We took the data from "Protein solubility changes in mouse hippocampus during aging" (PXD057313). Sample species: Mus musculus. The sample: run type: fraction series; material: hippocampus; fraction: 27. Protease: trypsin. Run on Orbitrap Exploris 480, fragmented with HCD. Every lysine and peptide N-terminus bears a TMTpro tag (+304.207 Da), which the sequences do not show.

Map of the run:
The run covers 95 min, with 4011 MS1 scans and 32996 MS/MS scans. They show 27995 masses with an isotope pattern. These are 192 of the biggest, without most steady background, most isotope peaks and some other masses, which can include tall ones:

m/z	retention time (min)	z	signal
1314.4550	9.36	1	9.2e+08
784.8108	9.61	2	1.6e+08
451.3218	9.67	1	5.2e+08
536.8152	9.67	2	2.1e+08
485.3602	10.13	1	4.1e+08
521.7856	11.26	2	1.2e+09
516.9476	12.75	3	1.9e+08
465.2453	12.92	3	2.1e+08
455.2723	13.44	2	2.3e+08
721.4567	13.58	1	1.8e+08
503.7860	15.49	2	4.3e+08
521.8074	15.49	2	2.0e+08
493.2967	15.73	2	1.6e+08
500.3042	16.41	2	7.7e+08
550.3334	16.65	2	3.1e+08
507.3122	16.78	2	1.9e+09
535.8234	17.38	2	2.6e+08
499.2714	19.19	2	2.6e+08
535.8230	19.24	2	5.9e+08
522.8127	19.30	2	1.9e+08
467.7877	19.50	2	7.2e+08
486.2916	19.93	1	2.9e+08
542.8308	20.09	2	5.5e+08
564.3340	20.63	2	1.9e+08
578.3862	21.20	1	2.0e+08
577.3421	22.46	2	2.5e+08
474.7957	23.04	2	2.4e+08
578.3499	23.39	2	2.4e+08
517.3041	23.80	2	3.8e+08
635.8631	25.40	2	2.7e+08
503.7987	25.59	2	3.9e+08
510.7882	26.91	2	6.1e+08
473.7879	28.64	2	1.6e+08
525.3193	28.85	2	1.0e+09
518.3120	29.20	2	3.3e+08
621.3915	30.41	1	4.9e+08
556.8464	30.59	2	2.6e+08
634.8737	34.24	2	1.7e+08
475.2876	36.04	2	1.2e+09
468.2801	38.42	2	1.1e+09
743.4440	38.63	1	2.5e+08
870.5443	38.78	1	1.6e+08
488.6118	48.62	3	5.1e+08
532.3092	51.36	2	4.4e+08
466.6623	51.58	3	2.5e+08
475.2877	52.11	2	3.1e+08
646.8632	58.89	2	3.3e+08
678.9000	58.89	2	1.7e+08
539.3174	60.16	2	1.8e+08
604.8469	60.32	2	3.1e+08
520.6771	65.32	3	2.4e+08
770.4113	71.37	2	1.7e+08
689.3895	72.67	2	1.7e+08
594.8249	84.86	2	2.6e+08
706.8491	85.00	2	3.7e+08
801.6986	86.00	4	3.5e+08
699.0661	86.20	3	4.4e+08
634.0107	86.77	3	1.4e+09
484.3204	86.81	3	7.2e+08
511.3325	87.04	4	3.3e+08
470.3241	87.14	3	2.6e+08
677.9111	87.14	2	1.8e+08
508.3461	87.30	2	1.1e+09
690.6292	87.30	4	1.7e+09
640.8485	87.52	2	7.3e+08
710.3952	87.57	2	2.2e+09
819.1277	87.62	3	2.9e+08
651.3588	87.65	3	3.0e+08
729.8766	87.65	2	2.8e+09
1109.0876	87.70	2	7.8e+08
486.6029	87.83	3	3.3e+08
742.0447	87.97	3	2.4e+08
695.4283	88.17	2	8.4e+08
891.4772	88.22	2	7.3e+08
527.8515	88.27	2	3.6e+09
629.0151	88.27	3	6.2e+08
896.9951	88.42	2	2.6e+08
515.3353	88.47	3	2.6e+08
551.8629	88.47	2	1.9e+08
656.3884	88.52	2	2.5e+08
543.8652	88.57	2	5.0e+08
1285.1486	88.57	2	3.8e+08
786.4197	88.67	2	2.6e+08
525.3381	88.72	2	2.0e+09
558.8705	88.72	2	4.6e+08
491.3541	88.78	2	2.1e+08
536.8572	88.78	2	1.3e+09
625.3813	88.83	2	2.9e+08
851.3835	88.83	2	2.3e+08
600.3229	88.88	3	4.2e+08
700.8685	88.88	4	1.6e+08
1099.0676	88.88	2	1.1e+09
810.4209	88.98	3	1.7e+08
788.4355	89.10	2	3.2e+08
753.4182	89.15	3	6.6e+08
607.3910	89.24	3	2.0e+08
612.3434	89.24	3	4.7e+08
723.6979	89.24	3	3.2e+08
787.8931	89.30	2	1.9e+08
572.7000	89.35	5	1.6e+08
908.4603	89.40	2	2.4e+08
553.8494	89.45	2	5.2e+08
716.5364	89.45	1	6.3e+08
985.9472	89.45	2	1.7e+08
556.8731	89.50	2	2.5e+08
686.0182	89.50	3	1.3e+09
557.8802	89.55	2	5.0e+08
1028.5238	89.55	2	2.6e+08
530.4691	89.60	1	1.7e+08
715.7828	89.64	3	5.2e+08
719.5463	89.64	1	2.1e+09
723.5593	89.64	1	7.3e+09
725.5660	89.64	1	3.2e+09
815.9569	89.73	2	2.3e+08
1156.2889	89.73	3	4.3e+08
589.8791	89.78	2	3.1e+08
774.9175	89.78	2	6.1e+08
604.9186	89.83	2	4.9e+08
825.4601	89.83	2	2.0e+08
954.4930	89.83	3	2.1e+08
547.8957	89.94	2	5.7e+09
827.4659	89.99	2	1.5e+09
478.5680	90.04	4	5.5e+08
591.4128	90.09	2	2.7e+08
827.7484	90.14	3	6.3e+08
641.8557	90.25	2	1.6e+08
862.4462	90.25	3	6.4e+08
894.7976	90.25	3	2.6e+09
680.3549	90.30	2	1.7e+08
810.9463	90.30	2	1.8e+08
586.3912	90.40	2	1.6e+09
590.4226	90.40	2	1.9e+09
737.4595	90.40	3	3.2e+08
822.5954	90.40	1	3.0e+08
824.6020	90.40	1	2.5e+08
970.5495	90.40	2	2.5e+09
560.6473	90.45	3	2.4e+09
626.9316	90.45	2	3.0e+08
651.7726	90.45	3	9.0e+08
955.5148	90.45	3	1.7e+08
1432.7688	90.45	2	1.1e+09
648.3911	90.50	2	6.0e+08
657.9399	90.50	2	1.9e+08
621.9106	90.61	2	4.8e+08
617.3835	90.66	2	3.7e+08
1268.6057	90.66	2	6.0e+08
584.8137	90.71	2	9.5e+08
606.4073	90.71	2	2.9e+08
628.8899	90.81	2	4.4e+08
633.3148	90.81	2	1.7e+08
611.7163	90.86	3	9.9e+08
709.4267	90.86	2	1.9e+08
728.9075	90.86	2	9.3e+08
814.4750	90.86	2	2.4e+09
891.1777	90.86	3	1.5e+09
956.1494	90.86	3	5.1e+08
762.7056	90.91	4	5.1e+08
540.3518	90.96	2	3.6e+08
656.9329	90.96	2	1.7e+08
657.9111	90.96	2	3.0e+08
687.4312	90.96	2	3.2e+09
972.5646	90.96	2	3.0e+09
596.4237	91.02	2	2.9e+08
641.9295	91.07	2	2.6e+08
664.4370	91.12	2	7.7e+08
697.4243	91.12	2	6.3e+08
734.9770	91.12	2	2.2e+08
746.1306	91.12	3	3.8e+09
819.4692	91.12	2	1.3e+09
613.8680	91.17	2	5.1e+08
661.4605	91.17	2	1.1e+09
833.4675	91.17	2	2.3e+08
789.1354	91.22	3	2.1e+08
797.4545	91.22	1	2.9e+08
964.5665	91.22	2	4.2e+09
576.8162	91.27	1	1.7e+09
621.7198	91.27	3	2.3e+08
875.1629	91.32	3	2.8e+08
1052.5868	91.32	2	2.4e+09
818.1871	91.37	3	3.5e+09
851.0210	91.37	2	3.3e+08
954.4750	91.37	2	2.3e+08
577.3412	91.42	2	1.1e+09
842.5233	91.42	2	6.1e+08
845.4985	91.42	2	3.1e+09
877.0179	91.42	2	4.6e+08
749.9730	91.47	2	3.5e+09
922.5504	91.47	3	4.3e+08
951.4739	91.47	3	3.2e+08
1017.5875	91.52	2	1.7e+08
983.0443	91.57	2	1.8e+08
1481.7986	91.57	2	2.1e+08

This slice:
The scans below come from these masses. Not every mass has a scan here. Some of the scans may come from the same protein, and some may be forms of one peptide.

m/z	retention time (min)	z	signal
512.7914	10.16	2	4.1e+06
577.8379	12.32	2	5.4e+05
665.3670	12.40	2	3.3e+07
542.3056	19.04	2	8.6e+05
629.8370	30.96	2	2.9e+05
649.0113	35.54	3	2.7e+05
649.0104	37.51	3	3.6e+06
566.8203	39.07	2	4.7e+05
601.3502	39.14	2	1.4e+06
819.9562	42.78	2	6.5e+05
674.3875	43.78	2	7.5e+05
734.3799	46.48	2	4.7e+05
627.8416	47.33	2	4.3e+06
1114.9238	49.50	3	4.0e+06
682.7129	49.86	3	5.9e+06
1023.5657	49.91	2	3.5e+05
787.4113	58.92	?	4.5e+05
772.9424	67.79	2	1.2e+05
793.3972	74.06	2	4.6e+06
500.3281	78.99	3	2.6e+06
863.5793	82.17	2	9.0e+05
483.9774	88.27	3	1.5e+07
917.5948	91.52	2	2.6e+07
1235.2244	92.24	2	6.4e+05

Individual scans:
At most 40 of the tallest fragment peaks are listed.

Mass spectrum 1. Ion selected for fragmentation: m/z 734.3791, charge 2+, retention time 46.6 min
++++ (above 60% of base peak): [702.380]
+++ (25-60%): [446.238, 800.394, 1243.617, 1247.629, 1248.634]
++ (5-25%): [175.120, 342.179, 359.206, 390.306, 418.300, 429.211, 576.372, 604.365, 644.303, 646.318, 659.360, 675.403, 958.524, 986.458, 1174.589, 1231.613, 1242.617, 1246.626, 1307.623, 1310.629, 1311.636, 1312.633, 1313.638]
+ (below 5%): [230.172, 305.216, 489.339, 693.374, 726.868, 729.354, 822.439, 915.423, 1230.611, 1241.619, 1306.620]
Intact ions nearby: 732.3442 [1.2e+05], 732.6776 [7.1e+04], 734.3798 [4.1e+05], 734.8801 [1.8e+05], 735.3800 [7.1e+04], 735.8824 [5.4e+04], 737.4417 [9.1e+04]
Peptide: LADAM[Oxidation]AESPSR (0.99)
From: BCAS3 microtubule associated cell migration factor (Bcas3, Q8CCN5)
Marked peaks:
175.120  y_1
305.216  whole tag
342.179  y_3-NH3
359.206  y_3
390.306  a_1
418.300  b_1
429.211  y_4-NH3
446.238  y_4
489.339  b_2
576.372  a_3
604.365  b_3
646.318  y_6
675.403  b_4
702.380  prec-CH4SO++
729.354  y_7-CH4SO
800.394  y_8-CH4SO
822.439  b_5
915.423  y_9-CH4SO
958.524  b_7-CH4SO
986.458  y_10-CH4SO

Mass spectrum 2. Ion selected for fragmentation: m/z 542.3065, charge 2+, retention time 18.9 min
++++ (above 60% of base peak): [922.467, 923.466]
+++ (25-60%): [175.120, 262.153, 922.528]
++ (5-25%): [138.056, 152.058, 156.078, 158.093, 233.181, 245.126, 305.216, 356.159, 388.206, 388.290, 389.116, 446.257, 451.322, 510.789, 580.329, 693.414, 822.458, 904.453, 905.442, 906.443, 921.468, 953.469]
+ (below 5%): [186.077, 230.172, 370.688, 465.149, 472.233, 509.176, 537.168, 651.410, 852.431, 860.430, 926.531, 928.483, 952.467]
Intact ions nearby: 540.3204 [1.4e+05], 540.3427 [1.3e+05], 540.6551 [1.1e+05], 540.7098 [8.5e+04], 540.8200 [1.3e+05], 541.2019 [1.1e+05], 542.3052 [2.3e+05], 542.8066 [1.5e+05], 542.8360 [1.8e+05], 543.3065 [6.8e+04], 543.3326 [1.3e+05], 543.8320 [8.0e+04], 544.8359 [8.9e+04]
Peptide: STSLESR (0.95)
From: Frmpd3 (Frmpd3, A0A3G0YW97)
Marked peaks:
158.093  y_1-NH3
175.120  y_1
245.126  y_2-NH3
262.153  y_2
305.216  whole tag
580.329  b_3
693.414  b_4
822.458  b_5

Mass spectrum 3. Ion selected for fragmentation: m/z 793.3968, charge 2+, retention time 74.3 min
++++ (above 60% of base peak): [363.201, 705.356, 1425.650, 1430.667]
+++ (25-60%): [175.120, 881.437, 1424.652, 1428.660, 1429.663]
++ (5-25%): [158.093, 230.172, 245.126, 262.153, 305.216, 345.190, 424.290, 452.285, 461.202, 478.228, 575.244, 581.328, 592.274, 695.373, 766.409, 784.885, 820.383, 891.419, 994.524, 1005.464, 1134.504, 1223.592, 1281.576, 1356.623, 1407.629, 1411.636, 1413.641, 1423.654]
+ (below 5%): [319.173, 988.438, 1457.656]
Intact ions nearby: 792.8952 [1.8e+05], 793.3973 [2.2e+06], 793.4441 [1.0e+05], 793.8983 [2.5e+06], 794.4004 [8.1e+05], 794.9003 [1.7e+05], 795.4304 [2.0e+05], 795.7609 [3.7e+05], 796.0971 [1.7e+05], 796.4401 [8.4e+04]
Peptide: FENADLNDTSR (0.99)
From: BCAS3 microtubule associated cell migration factor (Bcas3, Q8CCN5)
Marked peaks:
158.093  y_1-NH3
175.120  y_1
245.126  y_2-NH3
262.153  y_2
305.216  whole tag
345.190  y_3-H2O
363.201  y_3
424.290  a_1
452.285  b_1
461.202  y_4-NH3
478.228  y_4
575.244  y_5-NH3
581.328  b_2
592.274  y_5
695.373  b_3
705.356  y_6
766.409  b_4
784.885  prec-NH3++
820.383  y_7
881.437  b_5
891.419  y_8
988.438  y_9-NH3
994.524  b_6
1005.464  y_9
1134.504  y_10
1223.592  b_8

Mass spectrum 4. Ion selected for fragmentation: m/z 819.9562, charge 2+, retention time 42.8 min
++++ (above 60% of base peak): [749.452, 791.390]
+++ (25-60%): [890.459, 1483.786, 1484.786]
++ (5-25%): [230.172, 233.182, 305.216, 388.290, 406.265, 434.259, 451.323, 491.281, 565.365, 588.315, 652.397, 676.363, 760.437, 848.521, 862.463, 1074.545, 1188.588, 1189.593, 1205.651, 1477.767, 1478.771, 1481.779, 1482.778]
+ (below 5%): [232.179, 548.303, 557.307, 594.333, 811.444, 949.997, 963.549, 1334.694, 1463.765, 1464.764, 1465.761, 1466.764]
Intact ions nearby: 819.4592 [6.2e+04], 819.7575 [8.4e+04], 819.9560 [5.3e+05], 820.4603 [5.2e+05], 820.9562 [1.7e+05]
Peptide: EGGQDVPSNK (0.99)
From: F-box-like/WD repeat-containing protein TBL1XR1 (Tbl1xr1, Q8BHJ5)
Marked peaks:
305.216  whole tag
406.265  a_1
434.259  b_1
451.323  y_1
491.281  b_2
548.303  b_3
565.365  y_2
652.397  y_3
676.363  b_4
749.452  y_4
791.390  b_5
811.444  prec-NH3++
848.521  y_5
862.463  a_6
890.459  b_6
963.549  y_6
1074.545  b_8
1188.588  b_9
1189.593  b_9 iso1
1205.651  y_9

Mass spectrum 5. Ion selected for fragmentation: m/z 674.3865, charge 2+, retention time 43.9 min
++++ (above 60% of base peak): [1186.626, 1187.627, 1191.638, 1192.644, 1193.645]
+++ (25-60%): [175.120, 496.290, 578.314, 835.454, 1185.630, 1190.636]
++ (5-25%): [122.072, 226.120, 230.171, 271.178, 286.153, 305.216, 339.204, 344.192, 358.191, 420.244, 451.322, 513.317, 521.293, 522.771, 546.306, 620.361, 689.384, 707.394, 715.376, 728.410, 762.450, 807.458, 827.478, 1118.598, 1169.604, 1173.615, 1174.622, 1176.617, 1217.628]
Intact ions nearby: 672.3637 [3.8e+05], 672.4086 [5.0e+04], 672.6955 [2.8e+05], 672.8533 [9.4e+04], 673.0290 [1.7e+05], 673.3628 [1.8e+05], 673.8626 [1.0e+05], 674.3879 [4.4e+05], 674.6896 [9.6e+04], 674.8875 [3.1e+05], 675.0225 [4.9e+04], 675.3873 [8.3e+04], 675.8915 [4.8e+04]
Peptide: SEVSQPQLR (0.99)
From: NAC-alpha domain-containing protein 1 (Nacad, Q5SWP3)
Marked peaks:
175.120  y_1
271.178  y_2-NH3
305.216  whole tag
339.204  internal-PQL
496.290  y_4-NH3
513.317  y_4
521.293  b_2
620.361  b_3
689.384  b_4-H2O
707.394  b_4
728.410  y_6
807.458  a_5
827.478  y_7
835.454  b_5

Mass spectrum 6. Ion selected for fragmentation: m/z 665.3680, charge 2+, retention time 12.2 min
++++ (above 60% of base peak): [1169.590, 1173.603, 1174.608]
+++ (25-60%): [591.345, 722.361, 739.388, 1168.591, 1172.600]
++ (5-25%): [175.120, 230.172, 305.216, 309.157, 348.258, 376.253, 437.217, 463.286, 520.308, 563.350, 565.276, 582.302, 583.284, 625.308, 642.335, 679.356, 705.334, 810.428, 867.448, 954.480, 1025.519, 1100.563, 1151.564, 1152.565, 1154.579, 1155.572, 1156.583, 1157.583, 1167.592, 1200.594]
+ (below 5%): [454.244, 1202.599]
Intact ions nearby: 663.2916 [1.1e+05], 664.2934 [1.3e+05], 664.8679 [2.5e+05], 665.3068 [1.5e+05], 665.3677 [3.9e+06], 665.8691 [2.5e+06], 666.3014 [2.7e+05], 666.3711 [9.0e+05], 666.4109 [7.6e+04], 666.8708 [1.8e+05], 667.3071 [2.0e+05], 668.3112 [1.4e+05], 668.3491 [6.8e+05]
Peptide: ASGAPPGGQQR (0.99)
From: Synapsin-1 (Syn1, O88935)
Marked peaks:
175.120  y_1
305.216  whole tag
309.157  internal-PPGG
348.258  a_1
376.253  b_1
437.217  internal-PPGGQ
463.286  b_2
520.308  b_3
563.350  a_4
565.276  internal-PPGGQQ
591.345  b_4
625.308  y_6-NH3
642.335  y_6
722.361  y_7-NH3
739.388  y_7
810.428  y_8
867.448  y_9
954.480  y_10

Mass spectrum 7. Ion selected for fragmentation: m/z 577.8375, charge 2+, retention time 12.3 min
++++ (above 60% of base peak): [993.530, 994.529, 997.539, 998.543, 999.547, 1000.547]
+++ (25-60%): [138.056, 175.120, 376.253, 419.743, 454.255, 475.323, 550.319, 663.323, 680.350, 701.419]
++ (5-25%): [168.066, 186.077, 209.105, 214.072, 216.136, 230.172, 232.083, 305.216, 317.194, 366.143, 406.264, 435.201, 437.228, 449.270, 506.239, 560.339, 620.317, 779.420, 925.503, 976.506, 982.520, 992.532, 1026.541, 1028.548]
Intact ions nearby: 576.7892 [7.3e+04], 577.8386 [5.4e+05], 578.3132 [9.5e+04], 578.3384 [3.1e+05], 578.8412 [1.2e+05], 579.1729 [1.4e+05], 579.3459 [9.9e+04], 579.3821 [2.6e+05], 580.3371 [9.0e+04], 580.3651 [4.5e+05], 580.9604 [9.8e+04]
Peptide: AVPEHAAR (0.99)
From: Dynactin subunit 3 (Dctn3, Q9Z0Y1)
Marked peaks:
175.120  y_1
305.216  whole tag
317.194  y_3
376.253  b_1
419.743  b_5++
435.201  internal-PEHA
437.228  y_4-NH3
454.255  y_4
475.323  b_2
506.239  internal-PEHAA
663.323  y_6-NH3
680.350  y_6
701.419  b_4
779.420  y_7

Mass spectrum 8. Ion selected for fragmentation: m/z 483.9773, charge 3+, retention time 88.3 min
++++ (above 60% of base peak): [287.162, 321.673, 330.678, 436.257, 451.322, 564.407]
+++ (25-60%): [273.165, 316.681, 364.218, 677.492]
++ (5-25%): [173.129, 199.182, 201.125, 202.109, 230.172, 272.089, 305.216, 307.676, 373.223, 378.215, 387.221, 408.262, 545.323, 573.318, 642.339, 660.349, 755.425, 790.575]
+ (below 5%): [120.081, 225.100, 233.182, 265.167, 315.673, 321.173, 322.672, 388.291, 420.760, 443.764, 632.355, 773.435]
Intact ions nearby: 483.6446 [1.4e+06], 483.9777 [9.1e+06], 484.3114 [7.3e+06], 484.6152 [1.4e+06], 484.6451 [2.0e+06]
Peptide: MHSLLIK (0.99)
From: Coatomer subunit alpha (Copa, Q8CIE6)
Marked peaks:
173.129  internal-SL-CO
201.125  internal-SL
225.100  internal-HS
287.162  b_2++
305.216  whole tag
321.673  b_3-H2O++
330.678  b_3++
378.215  b_4-H2O++
387.221  b_4++
408.262  a_1
436.257  b_1
443.764  b_5++
451.322  y_1
545.323  a_2
564.407  y_2
573.318  b_2
632.355  a_3
642.339  b_3-H2O
660.349  b_3
677.492  y_3
755.425  b_4-H2O
773.435  b_4
790.575  y_4

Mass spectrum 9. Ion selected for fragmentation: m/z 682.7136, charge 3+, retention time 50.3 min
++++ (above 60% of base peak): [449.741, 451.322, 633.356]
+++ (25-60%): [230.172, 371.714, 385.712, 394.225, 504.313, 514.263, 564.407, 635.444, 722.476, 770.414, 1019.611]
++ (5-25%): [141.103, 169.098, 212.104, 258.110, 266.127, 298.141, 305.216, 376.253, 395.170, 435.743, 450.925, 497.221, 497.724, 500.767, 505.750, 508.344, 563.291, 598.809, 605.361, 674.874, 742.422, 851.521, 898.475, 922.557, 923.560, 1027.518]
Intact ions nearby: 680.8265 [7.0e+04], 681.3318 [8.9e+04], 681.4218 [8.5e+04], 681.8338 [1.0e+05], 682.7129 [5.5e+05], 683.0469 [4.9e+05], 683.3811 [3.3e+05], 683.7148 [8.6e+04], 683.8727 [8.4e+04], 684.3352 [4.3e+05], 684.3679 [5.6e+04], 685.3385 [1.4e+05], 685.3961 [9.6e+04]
Peptide: AQEHQEPAESALK (0.99)
From: Ubiquinone biosynthesis O-methyltransferase, mitochondrial (Coq3, Q8BMS4)
Marked peaks:
141.103  internal-PA-CO
169.098  internal-PA
258.110  internal-QE
266.127  internal-HQ
298.141  internal-EPA
305.216  whole tag
376.253  b_1
385.712  b_4++
395.170  internal-QEH
449.741  b_5++
451.322  y_1
504.313  b_2
505.750  b_6-NH3++
514.263  b_6++
564.407  y_2
605.361  a_3
633.356  b_3
635.444  y_3
722.476  y_4
742.422  a_4
770.414  b_4
851.521  y_5
898.475  b_5
922.557  y_6
923.560  y_6 iso1
1019.611  y_7
1027.518  b_6

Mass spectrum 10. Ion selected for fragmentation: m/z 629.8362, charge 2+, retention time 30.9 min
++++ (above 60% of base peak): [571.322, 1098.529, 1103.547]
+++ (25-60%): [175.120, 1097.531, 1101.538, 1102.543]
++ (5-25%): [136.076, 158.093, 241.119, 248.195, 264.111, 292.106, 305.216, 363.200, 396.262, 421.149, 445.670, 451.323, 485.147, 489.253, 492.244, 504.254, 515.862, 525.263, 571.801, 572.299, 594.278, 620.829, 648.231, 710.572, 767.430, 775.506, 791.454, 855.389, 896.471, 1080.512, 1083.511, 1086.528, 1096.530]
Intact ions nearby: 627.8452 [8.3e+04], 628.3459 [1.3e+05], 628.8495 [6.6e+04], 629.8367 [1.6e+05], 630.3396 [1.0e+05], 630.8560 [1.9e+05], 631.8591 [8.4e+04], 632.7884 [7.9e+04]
Peptide: VYAEETSR (0.99)
From: NAC-alpha domain-containing protein 1 (Nacad, Q5SWP3)
Marked peaks:
136.076  imm Y
158.093  y_1-NH3
175.120  y_1
305.216  whole tag
363.200  y_3
492.244  y_4
620.829  prec-H2O++
767.430  b_4
855.389  y_7
896.471  b_5

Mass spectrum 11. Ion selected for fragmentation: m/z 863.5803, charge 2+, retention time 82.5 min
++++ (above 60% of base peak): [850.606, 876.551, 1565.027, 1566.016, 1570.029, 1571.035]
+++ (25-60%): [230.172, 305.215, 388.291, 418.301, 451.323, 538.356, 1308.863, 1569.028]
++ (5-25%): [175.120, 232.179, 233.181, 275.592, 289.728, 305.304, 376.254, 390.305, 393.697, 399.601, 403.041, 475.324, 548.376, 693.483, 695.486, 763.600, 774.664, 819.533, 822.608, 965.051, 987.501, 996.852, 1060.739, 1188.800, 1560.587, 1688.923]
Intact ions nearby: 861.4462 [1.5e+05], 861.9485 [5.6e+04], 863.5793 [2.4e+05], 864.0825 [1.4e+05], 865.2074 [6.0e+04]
Peptide: IKPLQSK (0.80); LKPLQSK (0.10)
Leucine and isoleucine cannot be told apart here.
From: SH3-containing GRB2-like protein 3-interacting protein 1 (Sgip1, Q8VD37) (or a close relative)
Marked peaks (first sequence):
305.215  whole tag
390.305  a_1
418.301  b_1
451.323  y_1
538.356  y_2
822.608  a_2
850.606  b_2
876.551  y_5
1060.739  b_4
1188.800  b_5
1308.863  y_6

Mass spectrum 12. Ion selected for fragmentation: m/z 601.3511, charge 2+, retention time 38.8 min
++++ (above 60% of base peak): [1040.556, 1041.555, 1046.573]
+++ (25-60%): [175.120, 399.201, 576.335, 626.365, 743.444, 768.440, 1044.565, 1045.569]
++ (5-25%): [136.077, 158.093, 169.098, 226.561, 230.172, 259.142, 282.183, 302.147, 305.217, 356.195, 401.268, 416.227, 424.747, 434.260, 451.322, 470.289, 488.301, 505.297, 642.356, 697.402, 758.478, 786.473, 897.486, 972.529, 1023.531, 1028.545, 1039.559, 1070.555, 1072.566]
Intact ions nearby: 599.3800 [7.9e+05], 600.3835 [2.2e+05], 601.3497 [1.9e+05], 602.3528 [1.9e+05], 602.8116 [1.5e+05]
Peptide: EAAVSPAPR (0.65)
From: Uncharacterized protein (Gm9993, Q8BQM5), if the peptide is right
Marked peaks:
158.093  y_1-NH3
175.120  y_1
305.217  whole tag
434.260  b_1
505.297  b_2
576.335  b_3
626.365  y_6
697.402  y_7
768.440  y_8

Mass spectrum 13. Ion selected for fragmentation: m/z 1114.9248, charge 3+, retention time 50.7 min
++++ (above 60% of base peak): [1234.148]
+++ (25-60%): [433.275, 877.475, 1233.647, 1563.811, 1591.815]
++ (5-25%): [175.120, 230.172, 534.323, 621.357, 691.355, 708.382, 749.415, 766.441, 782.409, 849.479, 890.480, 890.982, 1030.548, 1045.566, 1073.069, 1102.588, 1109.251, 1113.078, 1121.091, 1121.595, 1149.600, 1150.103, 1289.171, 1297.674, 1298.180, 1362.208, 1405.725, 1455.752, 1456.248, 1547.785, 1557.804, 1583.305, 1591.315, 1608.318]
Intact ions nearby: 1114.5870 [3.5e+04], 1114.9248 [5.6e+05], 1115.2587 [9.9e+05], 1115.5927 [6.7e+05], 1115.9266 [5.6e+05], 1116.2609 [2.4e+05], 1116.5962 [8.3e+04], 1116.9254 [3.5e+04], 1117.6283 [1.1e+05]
Peptide: QTSQQPAGPPAQQRPPPQGGPPQPGPGPQR (0.90)
From: Synapsin-1 (Syn1, O88935)
Marked peaks:
175.120  y_1
433.275  b_1
534.323  b_2
621.357  b_3
691.355  y_7-NH3
708.382  y_7
749.415  b_4
782.409  y_16++
849.479  a_5
877.475  b_5
890.480  b_14++
890.982  b_14++ iso1
1030.548  y_10
1045.566  b_7
1102.588  b_8
1109.251  prec-NH3+++
1121.091  y_22++
1121.595  y_22++ iso1
1149.600  y_23++
1150.103  y_23++ iso1
1233.647  y_25++
1234.148  y_25++ iso1
1289.171  y_26-NH3++
1297.674  y_26++
1298.180  y_26++ iso1
1455.752  y_29++
1456.248  y_29++ iso1
1563.811  y_16

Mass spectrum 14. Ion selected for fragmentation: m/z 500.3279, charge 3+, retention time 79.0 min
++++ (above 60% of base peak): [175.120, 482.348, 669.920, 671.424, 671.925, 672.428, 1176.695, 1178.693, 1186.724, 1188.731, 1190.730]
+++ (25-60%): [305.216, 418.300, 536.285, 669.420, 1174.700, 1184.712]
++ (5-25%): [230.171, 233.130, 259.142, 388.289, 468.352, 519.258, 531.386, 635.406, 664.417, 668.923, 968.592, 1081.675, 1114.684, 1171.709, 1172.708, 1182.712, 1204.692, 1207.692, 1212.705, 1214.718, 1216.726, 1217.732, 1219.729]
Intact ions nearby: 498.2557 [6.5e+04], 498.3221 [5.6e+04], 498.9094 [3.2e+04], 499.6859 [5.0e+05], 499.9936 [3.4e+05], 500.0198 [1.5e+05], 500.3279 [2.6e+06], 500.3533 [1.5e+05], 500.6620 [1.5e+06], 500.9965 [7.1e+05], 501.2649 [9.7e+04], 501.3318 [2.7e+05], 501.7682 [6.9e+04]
Peptide: LIKPYTR (0.98)
From: COP9 signalosome complex subunit 2 (Cops2, P61202)
Marked peaks:
175.120  y_1
259.142  y_2-NH3
305.216  whole tag
418.300  b_1
482.348  b_3++
519.258  y_4-NH3
531.386  b_2
536.285  y_4
968.592  y_5
1081.675  y_6

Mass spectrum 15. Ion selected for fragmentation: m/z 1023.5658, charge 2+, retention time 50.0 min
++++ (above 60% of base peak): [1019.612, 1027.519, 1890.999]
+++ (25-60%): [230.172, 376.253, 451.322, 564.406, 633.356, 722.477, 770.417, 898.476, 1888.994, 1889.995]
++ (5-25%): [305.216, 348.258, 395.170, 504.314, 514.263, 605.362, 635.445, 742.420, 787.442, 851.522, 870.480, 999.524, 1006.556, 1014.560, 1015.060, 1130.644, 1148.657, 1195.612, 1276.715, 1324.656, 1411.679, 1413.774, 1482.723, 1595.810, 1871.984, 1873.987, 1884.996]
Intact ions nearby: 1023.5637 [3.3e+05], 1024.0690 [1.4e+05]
Same neutral mass as scan 9, at another charge and at about the same time. The peaks in common include scan 9's b_6, b_6++, y_1, y_2, y_3, y_4, y_5 and y_7.
Peptide: AQEHQEPAESALK (0.99)
From: Ubiquinone biosynthesis O-methyltransferase, mitochondrial (Coq3, Q8BMS4)
Marked peaks:
305.216  whole tag
348.258  a_1
376.253  b_1
395.170  internal-QEH
451.322  y_1
504.314  b_2
514.263  b_6++
564.406  y_2
605.362  a_3
633.356  b_3
635.445  y_3
722.477  y_4
742.420  a_4
770.417  b_4
851.522  y_5
870.480  a_5
898.476  b_5
999.524  a_6
1014.560  prec-H2O++
1015.060  prec-NH3++
1019.612  y_7
1027.519  b_6
1130.644  y_8-H2O
1148.657  y_8
1195.612  b_8
1276.715  y_9
1324.656  b_9
1411.679  b_10
1413.774  y_10
1482.723  b_11
1595.810  b_12

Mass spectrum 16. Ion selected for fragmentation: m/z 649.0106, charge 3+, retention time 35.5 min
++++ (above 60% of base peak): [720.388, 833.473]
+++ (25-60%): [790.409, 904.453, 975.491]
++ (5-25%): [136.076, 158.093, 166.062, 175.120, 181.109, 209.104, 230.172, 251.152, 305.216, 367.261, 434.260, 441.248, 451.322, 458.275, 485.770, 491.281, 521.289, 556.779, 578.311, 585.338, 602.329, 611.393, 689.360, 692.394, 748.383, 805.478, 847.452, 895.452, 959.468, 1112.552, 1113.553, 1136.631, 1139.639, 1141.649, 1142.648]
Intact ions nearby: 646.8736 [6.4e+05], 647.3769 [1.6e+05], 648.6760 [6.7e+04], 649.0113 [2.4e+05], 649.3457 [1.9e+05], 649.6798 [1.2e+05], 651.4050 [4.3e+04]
Peptide: GETGALHANTSGSPSVR (0.99)
From: Ubiquinone biosynthesis O-methyltransferase, mitochondrial (Coq3, Q8BMS4)
Marked peaks:
158.093  y_1-NH3
175.120  y_1
181.109  internal-HA-CO
209.104  internal-HA
251.152  internal-LH
305.216  whole tag
441.248  y_4-NH3
458.275  y_4
485.770  b_7++
491.281  b_2
521.289  b_8++
556.779  y_11++
578.311  b_9++
602.329  y_6
689.360  y_7
692.394  a_5
720.388  b_5
790.409  y_8
805.478  a_6
833.473  b_6
904.453  y_9
975.491  y_10
1112.552  y_11

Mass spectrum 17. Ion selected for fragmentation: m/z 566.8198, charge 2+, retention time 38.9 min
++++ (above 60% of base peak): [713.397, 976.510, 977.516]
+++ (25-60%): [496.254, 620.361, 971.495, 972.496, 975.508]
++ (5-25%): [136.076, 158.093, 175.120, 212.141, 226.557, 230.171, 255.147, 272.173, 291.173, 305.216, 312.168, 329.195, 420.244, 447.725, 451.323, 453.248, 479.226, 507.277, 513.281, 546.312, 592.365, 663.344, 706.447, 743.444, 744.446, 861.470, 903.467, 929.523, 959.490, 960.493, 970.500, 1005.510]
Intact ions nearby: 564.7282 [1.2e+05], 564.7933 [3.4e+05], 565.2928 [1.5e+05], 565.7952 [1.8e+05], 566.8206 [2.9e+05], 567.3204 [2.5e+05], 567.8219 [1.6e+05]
Peptide: DSLPSGPR (0.99)
From: Transport and Golgi organization protein 1 homolog (Mia3, Q8BI84)
Marked peaks:
158.093  y_1-NH3
175.120  y_1
255.147  y_2-NH3
272.173  y_2
305.216  whole tag
312.168  y_3-NH3
329.195  y_3
420.244  b_1
496.254  y_5-NH3
507.277  b_2
513.281  y_5
592.365  a_3
620.361  b_3
713.397  y_7
861.470  b_6

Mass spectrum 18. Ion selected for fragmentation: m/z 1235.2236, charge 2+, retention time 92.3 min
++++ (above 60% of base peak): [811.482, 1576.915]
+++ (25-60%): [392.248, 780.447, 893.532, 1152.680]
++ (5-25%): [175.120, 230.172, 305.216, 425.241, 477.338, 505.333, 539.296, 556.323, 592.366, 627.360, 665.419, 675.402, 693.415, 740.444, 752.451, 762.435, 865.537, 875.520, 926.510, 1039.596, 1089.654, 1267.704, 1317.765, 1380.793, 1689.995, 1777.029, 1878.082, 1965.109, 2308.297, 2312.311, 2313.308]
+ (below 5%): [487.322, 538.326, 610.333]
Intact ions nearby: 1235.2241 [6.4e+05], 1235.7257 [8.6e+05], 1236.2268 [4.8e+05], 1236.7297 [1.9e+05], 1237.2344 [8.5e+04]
Peptide: SISTSLPVLDLIDAIAPNAVR (0.99)
From: Plastin-1 (Pls1, Q3V0K9)
Marked peaks:
175.120  y_1
305.216  whole tag
392.248  b_1
425.241  internal-PVLD
477.338  a_2
487.322  b_2-H2O
505.333  b_2
538.326  internal-PVLDL
539.296  y_5-NH3
556.323  y_5
592.366  b_3
610.333  y_6-NH3
627.360  y_6
665.419  a_4
675.402  b_4-H2O
693.415  b_4
740.444  y_7
752.451  a_5
762.435  b_5-H2O
780.447  b_5
811.482  y_8
865.537  a_6
875.520  b_6-H2O
893.532  b_6
926.510  y_9
1039.596  y_10
1089.654  b_8
1152.680  y_11
1267.704  y_12
1317.765  b_10
1380.793  y_13
1576.915  y_15
1689.995  y_16
1777.029  y_17
1878.082  y_18
1965.109  y_19

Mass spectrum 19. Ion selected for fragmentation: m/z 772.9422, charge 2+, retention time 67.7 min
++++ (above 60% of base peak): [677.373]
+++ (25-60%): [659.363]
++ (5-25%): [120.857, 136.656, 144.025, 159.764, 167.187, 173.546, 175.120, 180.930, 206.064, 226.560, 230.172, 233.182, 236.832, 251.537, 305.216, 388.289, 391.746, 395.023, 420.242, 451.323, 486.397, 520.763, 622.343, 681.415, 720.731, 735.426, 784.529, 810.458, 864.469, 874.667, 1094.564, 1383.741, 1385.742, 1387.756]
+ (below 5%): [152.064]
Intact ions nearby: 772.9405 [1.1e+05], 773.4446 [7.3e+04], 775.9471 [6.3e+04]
Peptide: DTTLETEK (0.99)
From: Nipped-B-like protein (Nipbl, Q6KCD5)
Marked peaks:
305.216  whole tag
420.242  b_1
451.323  y_1
622.343  b_3
681.415  y_3
735.426  b_4
810.458  y_4
864.469  b_5
1094.564  b_7

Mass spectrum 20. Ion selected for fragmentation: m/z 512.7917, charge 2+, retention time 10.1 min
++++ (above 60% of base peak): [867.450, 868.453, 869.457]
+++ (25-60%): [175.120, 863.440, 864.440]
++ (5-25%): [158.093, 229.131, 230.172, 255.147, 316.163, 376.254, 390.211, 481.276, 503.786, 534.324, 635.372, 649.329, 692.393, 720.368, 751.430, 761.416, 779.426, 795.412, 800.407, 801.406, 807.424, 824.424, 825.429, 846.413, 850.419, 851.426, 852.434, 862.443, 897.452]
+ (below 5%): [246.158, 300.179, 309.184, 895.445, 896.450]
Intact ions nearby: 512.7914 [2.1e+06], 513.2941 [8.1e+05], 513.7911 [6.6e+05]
Peptide: AGTTGSAR (0.99)
From: Rabphilin-3A (Rph3a, P47708)
Marked peaks:
158.093  y_1-NH3
175.120  y_1
229.131  y_2-NH3
246.158  y_2
316.163  y_3-NH3
376.254  b_1
390.211  y_4
503.786  prec-H2O++
534.324  b_3
635.372  b_4
649.329  y_7
692.393  b_5
751.430  a_6
761.416  b_6-H2O
779.426  b_6

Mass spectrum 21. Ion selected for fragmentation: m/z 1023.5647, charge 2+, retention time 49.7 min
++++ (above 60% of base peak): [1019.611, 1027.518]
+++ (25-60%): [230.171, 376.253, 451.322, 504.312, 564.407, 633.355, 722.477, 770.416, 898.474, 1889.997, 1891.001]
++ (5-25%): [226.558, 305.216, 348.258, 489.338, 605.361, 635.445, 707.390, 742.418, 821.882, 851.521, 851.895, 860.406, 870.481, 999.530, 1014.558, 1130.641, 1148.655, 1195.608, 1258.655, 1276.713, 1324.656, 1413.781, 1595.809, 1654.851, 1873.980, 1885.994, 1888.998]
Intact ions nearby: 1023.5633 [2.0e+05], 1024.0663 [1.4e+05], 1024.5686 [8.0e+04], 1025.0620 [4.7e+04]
The same precursor as scan 15 and at about the same time. The peaks in common include scan 15's y_2, y_3, y_4, y_5, y_7, y_8, y_9 and y_10.
Peptide: AQEHQEPAESALK (0.99)
From: Ubiquinone biosynthesis O-methyltransferase, mitochondrial (Coq3, Q8BMS4)
Marked peaks:
305.216  whole tag
348.258  a_1
376.253  b_1
451.322  y_1
504.312  b_2
564.407  y_2
605.361  a_3
633.355  b_3
635.445  y_3
707.390  y_10++
722.477  y_4
742.418  a_4
770.416  b_4
851.521  y_5
870.481  a_5
898.474  b_5
1014.558  prec-H2O++
1019.611  y_7
1027.518  b_6
1130.641  y_8-H2O
1148.655  y_8
1195.608  b_8
1276.713  y_9
1324.656  b_9
1413.781  y_10
1595.809  b_12

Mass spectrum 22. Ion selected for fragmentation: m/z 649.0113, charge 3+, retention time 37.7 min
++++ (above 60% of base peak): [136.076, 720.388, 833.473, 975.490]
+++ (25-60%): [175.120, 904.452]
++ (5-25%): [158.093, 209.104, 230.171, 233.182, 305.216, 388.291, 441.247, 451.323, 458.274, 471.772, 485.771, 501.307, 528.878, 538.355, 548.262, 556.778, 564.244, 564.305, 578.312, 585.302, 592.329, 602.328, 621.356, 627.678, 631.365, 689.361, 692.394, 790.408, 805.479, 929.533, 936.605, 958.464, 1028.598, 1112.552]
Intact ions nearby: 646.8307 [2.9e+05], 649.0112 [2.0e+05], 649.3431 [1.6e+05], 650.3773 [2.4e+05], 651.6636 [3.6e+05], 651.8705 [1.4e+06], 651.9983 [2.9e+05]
The same precursor as scan 16, but 2 min later. Recurring here: that scan's y_4, y_6, y_7, y_8, y_9, y_10, y_11 and y_11++.
Peptide: GETGALHANTSGSPSVR (0.99)
From: Ubiquinone biosynthesis O-methyltransferase, mitochondrial (Coq3, Q8BMS4)
Marked peaks:
158.093  y_1-NH3
175.120  y_1
209.104  internal-HA
305.216  whole tag
441.247  y_4-NH3
458.274  y_4
485.771  b_7++
548.262  y_11-NH3++
556.778  y_11++
578.312  b_9++
585.302  y_6-NH3
592.329  b_3
602.328  y_6
689.361  y_7
692.394  a_5
720.388  b_5
790.408  y_8
805.479  a_6
833.473  b_6
904.452  y_9
958.464  y_10-NH3
975.490  y_10
1112.552  y_11

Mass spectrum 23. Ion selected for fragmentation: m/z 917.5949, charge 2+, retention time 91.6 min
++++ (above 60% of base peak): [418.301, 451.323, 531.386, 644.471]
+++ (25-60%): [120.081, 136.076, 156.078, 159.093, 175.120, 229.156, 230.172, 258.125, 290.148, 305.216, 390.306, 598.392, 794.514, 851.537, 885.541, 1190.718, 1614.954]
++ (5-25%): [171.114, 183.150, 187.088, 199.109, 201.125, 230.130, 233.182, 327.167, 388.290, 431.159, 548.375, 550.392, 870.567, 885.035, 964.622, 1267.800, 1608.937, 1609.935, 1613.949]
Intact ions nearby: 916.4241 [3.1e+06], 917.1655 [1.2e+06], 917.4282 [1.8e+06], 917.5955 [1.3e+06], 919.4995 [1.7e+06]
Peptide: LILPELGPVFK (0.99)
From: SCY1-like protein 2 (Scyl2, Q8CFE4)
Marked peaks:
120.081  imm F
171.114  internal-LG
305.216  whole tag
390.306  a_1
418.301  b_1
451.323  y_1
531.386  b_2
598.392  y_2
644.471  b_3
794.514  y_4
851.537  y_5
870.567  b_5
964.622  y_6
1190.718  y_8

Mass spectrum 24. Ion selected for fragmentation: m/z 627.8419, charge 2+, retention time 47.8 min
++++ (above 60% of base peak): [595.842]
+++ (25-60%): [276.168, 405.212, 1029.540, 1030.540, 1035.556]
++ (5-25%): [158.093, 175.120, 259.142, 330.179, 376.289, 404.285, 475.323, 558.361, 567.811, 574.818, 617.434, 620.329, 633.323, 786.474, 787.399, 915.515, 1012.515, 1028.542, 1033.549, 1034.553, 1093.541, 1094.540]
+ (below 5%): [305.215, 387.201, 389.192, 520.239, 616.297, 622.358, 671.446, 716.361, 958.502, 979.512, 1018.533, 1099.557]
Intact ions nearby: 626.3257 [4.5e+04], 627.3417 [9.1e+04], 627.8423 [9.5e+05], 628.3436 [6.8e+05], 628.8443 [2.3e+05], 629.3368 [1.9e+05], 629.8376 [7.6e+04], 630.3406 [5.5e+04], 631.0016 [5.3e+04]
Peptide: VAM[Oxidation]IDETR (0.99)
From: MICOS complex subunit Mic60 (Immt, Q8CAQ8)
Marked peaks:
158.093  y_1-NH3
175.120  y_1
259.142  y_2-NH3
276.168  y_2
305.215  whole tag
376.289  a_1
387.201  y_3-H2O
404.285  b_1
405.212  y_3
475.323  b_2
520.239  y_4
558.361  b_3-CH4SO
595.842  prec-CH4SO++
616.297  y_5-NH3
622.358  b_3
633.323  y_5
671.446  b_4-CH4SO
716.361  y_6-CH4SO
786.474  b_5-CH4SO
787.399  y_7-CH4SO
915.515  b_6-CH4SO
979.512  b_6

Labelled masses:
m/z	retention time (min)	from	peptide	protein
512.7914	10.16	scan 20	AGTTGSAR	Rph3a
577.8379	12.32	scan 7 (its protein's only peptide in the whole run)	AVPEHAAR	Dctn3 (rests on one peptide)
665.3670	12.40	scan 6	ASGAPPGGQQR	Syn1
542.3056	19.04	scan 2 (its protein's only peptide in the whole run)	STSLESR	Frmpd3 (rests on one peptide)
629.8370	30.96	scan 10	VYAEETSR	Nacad
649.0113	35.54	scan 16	GETGALHANTSGSPSVR	Coq3
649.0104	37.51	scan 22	GETGALHANTSGSPSVR	Coq3
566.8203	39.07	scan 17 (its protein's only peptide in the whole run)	DSLPSGPR	Mia3 (rests on one peptide)
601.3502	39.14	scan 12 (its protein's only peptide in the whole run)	EAAVSPAPR (uncertain)	Uncharacterized protein (Q8BQM5), if the peptide is right (rests on one peptide)
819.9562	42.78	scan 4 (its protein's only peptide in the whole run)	EGGQDVPSNK	Tbl1xr1 (rests on one peptide)
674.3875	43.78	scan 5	SEVSQPQLR	Nacad
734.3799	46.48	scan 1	LADAM[Oxidation]AESPSR	Bcas3
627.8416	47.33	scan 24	VAM[Oxidation]IDETR	Immt
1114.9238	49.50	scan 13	QTSQQPAGPPAQQRPPPQGGPPQPGPGPQR	Syn1
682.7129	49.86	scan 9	AQEHQEPAESALK	Coq3
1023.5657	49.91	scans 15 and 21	AQEHQEPAESALK	Coq3
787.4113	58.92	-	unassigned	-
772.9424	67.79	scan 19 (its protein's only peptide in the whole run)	DTTLETEK	Nipbl (rests on one peptide)
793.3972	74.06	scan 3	FENADLNDTSR	Bcas3
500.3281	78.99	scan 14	LIKPYTR	Cops2
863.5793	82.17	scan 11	IKPLQSK (I or L uncertain)	Sgip1 (or a close relative)
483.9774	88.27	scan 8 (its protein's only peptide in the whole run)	MHSLLIK	Copa (rests on one peptide)
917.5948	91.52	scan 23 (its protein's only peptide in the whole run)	LILPELGPVFK	Scyl2 (rests on one peptide)
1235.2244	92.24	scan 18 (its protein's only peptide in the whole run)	SISTSLPVLDLIDAIAPNAVR	Pls1 (rests on one peptide)

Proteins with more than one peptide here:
- Scans 1 and 3: 2 peptides of BCAS3 microtubule associated cell migration factor (Bcas3, Q8CCN5). These scans cover residues 65-75 and 862-872 of its 928 residues.
- Scans 5 and 10: 2 peptides of NAC-alpha domain-containing protein 1 (Nacad, Q5SWP3). These scans cover residues 1043-1051 and 1088-1095 of its 1504 residues.
- Scans 6 and 13: 2 peptides of Synapsin-1 (Syn1, O88935). These scans cover residues 447-476 and 577-587 of its 706 residues.
- Scans 9, 15, 16, 21 and 22: 2 peptides of Ubiquinone biosynthesis O-methyltransferase, mitochondrial (Coq3, Q8BMS4). These scans cover residues 336-365 of its 370 residues.